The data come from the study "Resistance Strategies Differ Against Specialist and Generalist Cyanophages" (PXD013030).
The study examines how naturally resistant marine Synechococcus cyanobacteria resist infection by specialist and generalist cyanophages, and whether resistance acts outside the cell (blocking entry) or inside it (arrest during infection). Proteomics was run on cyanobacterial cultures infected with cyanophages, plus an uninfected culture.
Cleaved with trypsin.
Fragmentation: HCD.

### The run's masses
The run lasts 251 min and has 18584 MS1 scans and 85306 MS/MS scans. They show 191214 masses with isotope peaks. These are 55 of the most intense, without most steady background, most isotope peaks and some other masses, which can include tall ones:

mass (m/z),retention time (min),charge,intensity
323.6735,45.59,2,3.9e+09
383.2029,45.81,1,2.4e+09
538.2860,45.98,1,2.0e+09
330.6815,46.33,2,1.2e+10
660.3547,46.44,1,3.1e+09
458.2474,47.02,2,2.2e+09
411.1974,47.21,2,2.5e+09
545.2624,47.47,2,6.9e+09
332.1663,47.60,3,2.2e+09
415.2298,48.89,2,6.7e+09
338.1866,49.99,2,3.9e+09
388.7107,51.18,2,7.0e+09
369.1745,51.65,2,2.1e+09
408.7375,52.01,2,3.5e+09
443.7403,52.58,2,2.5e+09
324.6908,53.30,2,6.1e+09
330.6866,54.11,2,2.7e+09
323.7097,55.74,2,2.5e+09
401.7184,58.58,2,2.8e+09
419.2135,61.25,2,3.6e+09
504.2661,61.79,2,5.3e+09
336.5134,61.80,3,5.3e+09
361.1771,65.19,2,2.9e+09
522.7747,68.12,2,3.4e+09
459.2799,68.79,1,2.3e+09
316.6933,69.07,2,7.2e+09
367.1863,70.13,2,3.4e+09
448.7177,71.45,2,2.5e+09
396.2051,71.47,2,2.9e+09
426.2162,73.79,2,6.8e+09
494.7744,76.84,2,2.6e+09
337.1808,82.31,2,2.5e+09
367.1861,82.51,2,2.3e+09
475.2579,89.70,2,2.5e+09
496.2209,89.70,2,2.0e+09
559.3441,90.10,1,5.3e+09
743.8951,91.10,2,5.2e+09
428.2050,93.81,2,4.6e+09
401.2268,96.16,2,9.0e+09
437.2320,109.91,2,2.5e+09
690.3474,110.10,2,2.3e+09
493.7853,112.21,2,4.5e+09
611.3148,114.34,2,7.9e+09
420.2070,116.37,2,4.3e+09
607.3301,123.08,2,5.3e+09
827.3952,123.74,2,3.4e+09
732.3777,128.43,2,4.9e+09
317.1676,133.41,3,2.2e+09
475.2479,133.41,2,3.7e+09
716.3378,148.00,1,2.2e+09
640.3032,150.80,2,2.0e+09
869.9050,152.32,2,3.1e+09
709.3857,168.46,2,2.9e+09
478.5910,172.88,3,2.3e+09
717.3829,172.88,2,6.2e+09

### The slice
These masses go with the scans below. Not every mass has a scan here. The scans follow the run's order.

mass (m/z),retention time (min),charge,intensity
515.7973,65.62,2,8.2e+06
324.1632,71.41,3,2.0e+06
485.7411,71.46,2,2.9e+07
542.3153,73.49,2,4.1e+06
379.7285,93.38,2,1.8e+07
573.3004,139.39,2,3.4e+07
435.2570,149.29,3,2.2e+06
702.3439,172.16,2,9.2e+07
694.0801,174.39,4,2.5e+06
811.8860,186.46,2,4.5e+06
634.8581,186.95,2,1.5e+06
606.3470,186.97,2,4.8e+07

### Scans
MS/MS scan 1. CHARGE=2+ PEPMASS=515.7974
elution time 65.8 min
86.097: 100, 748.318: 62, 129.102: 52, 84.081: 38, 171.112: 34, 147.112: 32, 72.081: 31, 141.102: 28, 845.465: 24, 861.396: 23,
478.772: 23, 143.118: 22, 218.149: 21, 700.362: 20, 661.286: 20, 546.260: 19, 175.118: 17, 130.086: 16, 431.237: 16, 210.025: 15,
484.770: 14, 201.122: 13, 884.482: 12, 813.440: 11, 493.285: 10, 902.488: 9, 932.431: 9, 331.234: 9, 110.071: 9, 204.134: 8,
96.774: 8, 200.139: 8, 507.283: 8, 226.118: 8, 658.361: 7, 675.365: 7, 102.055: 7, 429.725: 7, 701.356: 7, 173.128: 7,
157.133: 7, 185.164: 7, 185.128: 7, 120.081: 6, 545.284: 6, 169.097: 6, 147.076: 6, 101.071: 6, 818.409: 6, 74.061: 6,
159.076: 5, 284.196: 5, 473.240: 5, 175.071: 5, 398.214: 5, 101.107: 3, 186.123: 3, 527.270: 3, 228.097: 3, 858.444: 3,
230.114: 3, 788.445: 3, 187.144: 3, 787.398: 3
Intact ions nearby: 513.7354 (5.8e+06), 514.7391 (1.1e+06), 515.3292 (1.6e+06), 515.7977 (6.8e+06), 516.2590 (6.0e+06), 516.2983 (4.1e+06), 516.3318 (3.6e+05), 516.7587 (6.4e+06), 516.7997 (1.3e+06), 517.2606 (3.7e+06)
Match: K[Carbamidomethyl]GLSQEIAK 0.55 / [Carbamidomethyl]-KGLSQEIAK 0.15 / anything else 0.30
Explained peaks (top candidate): imm K-NH3 at 84.081; imm L/I at 86.097; imm Q at 101.071; imm K at 101.107; imm E at 102.055; y1-H2O at 129.102; y1-NH3 at 130.086; y1 at 147.112; y2-H2O at 200.139; y2-NH3 at 201.122; y2 at 218.149; b2-NH3 at 226.118; y3 at 331.234; b7-H2O^2+ at 398.214; p-NH3^2+ at 507.283; y6 at 675.365; b6 at 700.362; y7 at 788.445; b7 at 813.440; y8 at 845.465; b8 at 884.482

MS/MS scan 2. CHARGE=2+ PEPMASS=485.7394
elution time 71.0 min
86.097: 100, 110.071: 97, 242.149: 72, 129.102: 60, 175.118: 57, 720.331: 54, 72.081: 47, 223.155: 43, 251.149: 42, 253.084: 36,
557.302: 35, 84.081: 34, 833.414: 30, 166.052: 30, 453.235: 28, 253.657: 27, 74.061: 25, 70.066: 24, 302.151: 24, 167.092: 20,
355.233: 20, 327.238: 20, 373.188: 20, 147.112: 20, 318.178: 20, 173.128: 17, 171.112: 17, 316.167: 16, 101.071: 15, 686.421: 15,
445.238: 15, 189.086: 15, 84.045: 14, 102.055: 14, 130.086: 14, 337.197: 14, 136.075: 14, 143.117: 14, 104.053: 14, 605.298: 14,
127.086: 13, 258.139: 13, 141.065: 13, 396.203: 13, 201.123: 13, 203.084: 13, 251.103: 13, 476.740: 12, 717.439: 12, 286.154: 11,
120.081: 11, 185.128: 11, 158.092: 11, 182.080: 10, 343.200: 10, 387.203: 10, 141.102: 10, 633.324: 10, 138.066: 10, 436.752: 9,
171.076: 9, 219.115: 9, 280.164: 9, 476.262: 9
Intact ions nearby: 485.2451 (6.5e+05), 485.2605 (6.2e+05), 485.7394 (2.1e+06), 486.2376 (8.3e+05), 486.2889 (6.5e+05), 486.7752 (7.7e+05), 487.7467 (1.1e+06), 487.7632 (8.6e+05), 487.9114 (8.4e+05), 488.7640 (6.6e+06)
Match: HLDEMVAR 0.99
Explained peaks: imm V at 72.081; imm E-H2O at 84.045; imm L/I at 86.097; imm E at 102.055; imm M at 104.053; imm H at 110.071; y1-NH3 at 158.092; y1 at 175.118; a2 at 223.155; b2 at 251.149; MVA internal at 302.151; y4 at 476.262; p-H2O^2+ at 476.740; y6 at 720.331; y7 at 833.414

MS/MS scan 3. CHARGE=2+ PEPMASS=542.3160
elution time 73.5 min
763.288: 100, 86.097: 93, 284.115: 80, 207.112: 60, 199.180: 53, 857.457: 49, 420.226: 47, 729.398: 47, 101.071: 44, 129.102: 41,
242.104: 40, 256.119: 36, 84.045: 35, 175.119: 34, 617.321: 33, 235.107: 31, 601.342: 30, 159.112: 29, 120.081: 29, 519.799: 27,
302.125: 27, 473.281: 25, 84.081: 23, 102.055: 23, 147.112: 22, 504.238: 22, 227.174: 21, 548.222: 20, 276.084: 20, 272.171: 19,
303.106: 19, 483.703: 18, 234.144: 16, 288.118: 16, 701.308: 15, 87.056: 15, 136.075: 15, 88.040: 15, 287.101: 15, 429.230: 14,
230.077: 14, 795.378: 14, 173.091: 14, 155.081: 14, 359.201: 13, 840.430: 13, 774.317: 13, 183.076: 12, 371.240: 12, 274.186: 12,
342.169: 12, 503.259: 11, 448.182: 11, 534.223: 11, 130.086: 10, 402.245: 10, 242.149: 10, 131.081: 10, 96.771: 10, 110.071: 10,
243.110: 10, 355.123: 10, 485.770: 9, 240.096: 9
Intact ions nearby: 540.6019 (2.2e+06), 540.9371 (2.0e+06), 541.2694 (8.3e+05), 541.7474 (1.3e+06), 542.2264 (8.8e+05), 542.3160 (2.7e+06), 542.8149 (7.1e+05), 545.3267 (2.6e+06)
Match: LLQQQAQVR 0.99
Explained peaks: imm Q-NH3 at 84.045; imm L/I at 86.097; imm Q at 101.071; y1 at 175.119; a2 at 199.180; b2 at 227.174; y2 at 274.186; y3 at 402.245; y7^2+ at 429.230; y4 at 473.281; y8^2+ at 485.770; y5 at 601.342; y6 at 729.398; y7-NH3 at 840.430; y7 at 857.457

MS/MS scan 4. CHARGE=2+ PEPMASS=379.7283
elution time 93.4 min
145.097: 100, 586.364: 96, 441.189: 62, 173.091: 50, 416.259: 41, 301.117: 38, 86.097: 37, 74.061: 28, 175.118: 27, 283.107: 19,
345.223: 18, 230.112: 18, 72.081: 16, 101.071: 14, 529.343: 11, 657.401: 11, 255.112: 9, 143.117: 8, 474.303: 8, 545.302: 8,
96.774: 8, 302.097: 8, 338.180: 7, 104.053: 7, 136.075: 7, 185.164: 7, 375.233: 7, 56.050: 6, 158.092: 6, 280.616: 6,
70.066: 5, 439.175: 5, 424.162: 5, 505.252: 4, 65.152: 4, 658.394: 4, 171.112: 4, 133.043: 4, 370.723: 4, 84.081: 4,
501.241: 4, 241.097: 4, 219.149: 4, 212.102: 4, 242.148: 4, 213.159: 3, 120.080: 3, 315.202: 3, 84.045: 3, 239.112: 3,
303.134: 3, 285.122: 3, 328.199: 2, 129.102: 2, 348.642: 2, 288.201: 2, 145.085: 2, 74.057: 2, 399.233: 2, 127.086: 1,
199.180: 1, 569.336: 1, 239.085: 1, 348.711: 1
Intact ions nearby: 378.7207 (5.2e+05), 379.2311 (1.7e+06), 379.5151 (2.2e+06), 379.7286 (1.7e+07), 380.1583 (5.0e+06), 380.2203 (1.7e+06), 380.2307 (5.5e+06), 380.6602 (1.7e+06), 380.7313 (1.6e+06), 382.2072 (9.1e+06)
Match: TAGLAGLR 0.99
Explained peaks: a1 at 74.061; imm L/I at 86.097; GL-CO internal at 143.117; a2 at 145.097; y1-NH3 at 158.092; GL internal at 171.112; b2 at 173.091; y1 at 175.118; b3-H2O at 212.102; b3 at 230.112; AGL internal at 242.148; y2 at 288.201; y3-NH3 at 328.199; y3 at 345.223; p-H2O^2+ at 370.723; y4-NH3 at 399.233; y4 at 416.259; y5 at 529.343; y6-NH3 at 569.336; y6 at 586.364; y7 at 657.401

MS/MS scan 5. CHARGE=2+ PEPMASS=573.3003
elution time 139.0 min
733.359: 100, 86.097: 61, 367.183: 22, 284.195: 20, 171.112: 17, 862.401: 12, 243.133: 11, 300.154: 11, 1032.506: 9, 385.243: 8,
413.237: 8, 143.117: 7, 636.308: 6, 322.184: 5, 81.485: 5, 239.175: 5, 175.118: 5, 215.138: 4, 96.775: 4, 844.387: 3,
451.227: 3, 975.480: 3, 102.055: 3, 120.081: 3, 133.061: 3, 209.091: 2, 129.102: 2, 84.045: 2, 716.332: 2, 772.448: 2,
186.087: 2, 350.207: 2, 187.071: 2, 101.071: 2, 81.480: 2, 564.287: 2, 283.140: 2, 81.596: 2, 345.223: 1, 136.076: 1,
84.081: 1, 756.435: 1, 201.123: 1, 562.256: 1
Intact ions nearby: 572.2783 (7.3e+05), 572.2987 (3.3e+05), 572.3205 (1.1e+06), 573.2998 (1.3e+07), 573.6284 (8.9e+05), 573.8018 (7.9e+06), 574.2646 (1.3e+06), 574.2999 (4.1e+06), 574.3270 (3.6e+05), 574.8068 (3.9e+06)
Match: LGLEPGQEFR 0.99
Explained peaks: imm E-H2O at 84.045; imm L/I at 86.097; imm Q at 101.071; imm E at 102.055; imm F at 120.081; a2 at 143.117; b2 at 171.112; y1 at 175.118; GQ internal at 186.087; LE-CO internal at 215.138; LE internal at 243.133; PGQ internal at 283.140; b3 at 284.195; GLE internal at 300.154; y2 at 322.184; y6^2+ at 367.183; a4 at 385.243; b4 at 413.237; y3 at 451.227; y4-NH3 at 562.256; p-H2O^2+ at 564.287; y5 at 636.308; y6-NH3 at 716.332; y6 at 733.359; y7-H2O at 844.387; y7 at 862.401; y8 at 975.480; y9 at 1032.506

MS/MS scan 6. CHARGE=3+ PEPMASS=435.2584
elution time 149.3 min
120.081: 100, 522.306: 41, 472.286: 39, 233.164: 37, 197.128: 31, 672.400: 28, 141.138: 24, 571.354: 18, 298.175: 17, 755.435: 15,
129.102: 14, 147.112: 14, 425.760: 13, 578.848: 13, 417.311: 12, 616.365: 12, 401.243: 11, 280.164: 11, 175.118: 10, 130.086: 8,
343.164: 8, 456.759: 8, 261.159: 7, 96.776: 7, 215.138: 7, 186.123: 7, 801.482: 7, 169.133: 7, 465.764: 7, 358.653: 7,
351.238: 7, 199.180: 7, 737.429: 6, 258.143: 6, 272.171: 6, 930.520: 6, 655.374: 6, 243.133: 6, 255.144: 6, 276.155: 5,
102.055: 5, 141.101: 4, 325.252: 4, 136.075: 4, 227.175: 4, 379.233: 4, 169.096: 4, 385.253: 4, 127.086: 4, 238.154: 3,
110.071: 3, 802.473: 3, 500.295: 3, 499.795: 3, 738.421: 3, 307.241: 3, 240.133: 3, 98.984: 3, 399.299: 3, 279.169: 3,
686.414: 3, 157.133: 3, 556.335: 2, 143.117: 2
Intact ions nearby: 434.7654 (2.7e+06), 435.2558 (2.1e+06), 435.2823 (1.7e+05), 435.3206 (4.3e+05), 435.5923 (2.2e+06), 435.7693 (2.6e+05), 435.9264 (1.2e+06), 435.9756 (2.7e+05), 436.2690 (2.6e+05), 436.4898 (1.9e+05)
Match: FLLEK[Carbamidomethyl]GGLLEK 0.60 / anything else 0.40
Explained peaks: imm E at 102.055; imm F at 120.081; y1-H2O at 129.102; y1-NH3 at 130.086; y1 at 147.112; LL-CO internal at 199.180; LE-CO internal at 215.138; LL internal at 227.175; a2 at 233.164; LE internal at 243.133; y2-H2O at 258.143; b2 at 261.159; y2 at 276.155; y7^2+ at 401.243; y8-H2O^2+ at 456.759; y8^2+ at 465.764; y9^2+ at 522.306; y10^2+ at 578.848; y6 at 616.365; y7 at 801.482; y8 at 930.520

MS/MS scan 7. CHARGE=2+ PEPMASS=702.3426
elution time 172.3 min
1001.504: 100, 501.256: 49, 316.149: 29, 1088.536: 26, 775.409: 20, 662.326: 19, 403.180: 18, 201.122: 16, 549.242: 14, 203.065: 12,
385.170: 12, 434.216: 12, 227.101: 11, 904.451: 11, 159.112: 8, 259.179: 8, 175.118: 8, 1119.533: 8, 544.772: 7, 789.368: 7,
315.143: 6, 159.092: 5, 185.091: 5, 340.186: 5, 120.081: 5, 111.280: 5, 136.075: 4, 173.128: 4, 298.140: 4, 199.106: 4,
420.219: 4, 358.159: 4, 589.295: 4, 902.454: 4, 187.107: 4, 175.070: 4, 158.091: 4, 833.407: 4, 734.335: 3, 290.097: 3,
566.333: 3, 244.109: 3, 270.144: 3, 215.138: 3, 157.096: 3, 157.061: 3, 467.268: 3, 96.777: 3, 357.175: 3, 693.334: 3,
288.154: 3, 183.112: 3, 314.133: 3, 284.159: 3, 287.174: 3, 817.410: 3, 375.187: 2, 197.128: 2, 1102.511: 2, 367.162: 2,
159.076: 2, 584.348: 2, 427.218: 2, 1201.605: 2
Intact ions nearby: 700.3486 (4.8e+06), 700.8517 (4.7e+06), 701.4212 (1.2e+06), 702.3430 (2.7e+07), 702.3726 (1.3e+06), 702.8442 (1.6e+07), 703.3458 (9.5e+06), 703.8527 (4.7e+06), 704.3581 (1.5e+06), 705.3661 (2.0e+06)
Match: SDLSPELLDQMR 0.99
Explained peaks: SP-CO internal at 157.096; y1-NH3 at 158.091; LS-CO internal at 173.128; a2 at 175.070; y1 at 175.118; LS-H2O internal at 183.112; SP internal at 185.091; PE-CO internal at 199.106; LS internal at 201.122; b2 at 203.065; PE internal at 227.101; a3 at 288.154; b3-H2O at 298.140; SPE internal at 314.133; b3 at 316.149; PEL internal at 340.186; LDQ internal at 357.175; a4 at 375.187; b4-H2O at 385.170; b4 at 403.180; LSPE internal at 427.218; y3 at 434.216; y8^2+ at 501.256; y9^2+ at 544.772; y4 at 549.242; y5 at 662.326; p-H2O^2+ at 693.334; y6 at 775.409; y7 at 904.451; y8 at 1001.504; y9 at 1088.536

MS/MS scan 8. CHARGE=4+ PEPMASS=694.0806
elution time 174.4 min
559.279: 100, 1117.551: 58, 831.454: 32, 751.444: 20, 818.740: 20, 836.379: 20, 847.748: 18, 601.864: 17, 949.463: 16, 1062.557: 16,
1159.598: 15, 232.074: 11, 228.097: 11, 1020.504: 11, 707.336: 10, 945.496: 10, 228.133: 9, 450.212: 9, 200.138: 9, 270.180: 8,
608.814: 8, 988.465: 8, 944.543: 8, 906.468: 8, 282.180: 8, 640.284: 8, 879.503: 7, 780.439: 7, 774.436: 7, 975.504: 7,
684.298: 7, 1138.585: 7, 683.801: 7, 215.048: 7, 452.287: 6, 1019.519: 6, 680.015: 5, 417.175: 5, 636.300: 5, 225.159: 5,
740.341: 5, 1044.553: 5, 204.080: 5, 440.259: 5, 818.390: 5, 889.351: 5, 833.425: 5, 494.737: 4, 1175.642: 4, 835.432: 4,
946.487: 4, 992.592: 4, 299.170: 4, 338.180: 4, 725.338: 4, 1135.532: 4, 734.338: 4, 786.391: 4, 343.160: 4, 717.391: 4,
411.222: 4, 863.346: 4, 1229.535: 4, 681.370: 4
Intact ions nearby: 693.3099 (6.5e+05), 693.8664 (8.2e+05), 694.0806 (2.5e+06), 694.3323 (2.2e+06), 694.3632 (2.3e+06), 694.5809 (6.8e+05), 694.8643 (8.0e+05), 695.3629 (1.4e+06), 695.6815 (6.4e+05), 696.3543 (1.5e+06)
Match: AC[Carbamidomethyl]SPGFDPDRDLEHLGVANQTTMLK as its M+1 isotope 0.90
Explained peaks: a2 at 204.080; b2 at 232.074; y18^3+ at 680.015; y21^3+ at 786.391; y22^3+ at 818.740; y7 at 835.432; y23^3+ at 847.748; y8 at 906.468; y18^2+ at 1019.519; y10-H2O at 1044.553; y10 at 1062.557; y11 at 1175.642

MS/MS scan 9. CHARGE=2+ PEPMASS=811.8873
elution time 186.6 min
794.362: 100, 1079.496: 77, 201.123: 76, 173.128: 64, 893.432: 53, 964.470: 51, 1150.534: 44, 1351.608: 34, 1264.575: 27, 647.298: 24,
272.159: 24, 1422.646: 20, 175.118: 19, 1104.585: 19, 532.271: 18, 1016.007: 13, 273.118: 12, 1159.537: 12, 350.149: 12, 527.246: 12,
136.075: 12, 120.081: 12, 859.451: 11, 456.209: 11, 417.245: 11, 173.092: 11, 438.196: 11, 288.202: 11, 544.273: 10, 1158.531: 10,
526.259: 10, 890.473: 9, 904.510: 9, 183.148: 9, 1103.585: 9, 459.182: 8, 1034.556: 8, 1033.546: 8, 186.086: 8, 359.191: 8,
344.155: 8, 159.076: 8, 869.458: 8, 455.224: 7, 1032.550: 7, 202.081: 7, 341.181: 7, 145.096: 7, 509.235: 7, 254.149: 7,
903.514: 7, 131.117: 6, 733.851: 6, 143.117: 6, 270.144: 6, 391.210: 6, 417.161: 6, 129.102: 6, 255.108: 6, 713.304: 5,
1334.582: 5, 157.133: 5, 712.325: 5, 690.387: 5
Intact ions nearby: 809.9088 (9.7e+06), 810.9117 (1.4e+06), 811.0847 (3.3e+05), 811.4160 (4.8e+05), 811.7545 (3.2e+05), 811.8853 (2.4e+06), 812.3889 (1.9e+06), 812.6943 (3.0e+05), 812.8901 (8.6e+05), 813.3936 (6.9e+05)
Match: SLASNADAVFDDELR 0.99
Explained peaks: imm F at 120.081; AS internal at 159.076; a2 at 173.128; y1 at 175.118; NA internal at 186.086; b2 at 201.123; SN internal at 202.081; b3-H2O at 254.149; ASN-H2O internal at 255.108; b3 at 272.159; ASN internal at 273.118; y2 at 288.202; b4-H2O at 341.181; ASNA internal at 344.155; b4 at 359.191; y3 at 417.245; b5-H2O at 455.224; b5-NH3 at 456.209; b6-H2O at 526.259; b6-NH3 at 527.246; y4 at 532.271; b6 at 544.273; y5 at 647.298; b8-H2O at 712.325; b8-NH3 at 713.304; y6 at 794.362; y7 at 893.432; y8 at 964.470; y9 at 1079.496; y10 at 1150.534; y11 at 1264.575; y12-NH3 at 1334.582; y12 at 1351.608; y13 at 1422.646

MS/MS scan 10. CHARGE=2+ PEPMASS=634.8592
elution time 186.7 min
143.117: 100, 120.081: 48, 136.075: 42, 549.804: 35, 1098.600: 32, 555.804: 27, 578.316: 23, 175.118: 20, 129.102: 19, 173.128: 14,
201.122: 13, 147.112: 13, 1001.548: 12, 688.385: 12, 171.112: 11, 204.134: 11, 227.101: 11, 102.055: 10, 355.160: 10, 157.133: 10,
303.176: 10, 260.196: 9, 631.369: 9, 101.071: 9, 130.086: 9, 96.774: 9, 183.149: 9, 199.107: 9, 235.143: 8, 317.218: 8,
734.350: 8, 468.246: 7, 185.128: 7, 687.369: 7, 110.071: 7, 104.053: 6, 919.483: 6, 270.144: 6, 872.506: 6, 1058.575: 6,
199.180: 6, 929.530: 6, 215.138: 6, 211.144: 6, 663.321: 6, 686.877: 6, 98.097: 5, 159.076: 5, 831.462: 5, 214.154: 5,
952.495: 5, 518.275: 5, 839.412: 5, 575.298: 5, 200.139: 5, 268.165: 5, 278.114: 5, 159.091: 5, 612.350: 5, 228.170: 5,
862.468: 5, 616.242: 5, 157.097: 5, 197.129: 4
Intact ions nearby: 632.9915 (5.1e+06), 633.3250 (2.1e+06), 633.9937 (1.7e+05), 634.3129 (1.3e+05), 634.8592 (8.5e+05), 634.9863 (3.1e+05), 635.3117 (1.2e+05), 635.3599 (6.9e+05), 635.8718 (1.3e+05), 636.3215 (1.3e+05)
Match: [Carbamidomethyl]-LPEQILEELK 0.70 / anything else 0.30
Explained peaks: imm Q at 101.071; imm E at 102.055; y1-H2O at 129.102; y1-NH3 at 130.086; a1 at 143.117; y1 at 147.112; b1 at 171.112; y2 at 260.196; b2 at 268.165; PEQ internal at 355.160; PEQI internal at 468.246; y4 at 518.275; y9^2+ at 549.804; y5 at 631.369; b7-H2O at 862.468; y7 at 872.506; y8 at 1001.548; y9 at 1098.600

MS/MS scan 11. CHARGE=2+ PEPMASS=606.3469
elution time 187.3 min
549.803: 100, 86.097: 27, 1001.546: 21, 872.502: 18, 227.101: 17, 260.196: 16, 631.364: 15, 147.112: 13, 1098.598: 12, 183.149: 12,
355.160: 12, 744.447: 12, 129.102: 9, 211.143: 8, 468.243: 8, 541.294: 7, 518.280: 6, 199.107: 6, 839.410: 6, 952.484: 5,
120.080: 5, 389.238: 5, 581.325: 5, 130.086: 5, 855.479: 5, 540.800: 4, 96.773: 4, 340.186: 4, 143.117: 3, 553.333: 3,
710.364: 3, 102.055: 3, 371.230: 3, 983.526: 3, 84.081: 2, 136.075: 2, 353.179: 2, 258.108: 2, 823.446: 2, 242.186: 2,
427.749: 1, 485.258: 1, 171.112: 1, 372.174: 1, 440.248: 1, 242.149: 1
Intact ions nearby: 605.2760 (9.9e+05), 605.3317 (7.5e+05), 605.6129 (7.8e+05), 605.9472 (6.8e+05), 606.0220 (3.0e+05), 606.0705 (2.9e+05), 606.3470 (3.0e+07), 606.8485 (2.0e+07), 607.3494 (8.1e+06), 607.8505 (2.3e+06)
Match: LPEQILEELK 0.99
Explained peaks: imm K-NH3 at 84.081; imm L/I at 86.097; imm E at 102.055; y1-H2O at 129.102; y1-NH3 at 130.086; y1 at 147.112; a2 at 183.149; PE-CO internal at 199.107; b2 at 211.143; PE internal at 227.101; QI internal at 242.149; y2-H2O at 242.186; EQ internal at 258.108; y2 at 260.196; b3 at 340.186; PEQ internal at 355.160; y3-H2O at 371.230; LEE internal at 372.174; y3 at 389.238; y7-H2O^2+ at 427.749; a4 at 440.248; b4 at 468.243; ILEE internal at 485.258; y4 at 518.280; y9-H2O^2+ at 540.800; y9-NH3^2+ at 541.294; y9^2+ at 549.803; a5 at 553.333; b5 at 581.325; y5 at 631.364; PEQILE internal at 710.364; y6 at 744.447; b7 at 823.446; y7-NH3 at 855.479; y7 at 872.502; y8 at 1001.546; y9 at 1098.598

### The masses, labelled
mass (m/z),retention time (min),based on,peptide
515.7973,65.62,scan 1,K[Carbamidomethyl]GLSQEIAK (uncertain)
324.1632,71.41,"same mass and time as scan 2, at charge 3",HLDEMVAR
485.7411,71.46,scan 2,HLDEMVAR
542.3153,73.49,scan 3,LLQQQAQVR
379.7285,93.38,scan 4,TAGLAGLR
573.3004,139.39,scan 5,LGLEPGQEFR
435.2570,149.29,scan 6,FLLEK[Carbamidomethyl]GGLLEK (uncertain)
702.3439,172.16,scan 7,SDLSPELLDQMR
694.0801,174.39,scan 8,AC[Carbamidomethyl]SPGFDPDRDLEHLGVANQTTMLK as its M+1 isotope
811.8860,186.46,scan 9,SLASNADAVFDDELR
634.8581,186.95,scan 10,[Carbamidomethyl]-LPEQILEELK (uncertain)
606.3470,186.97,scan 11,LPEQILEELK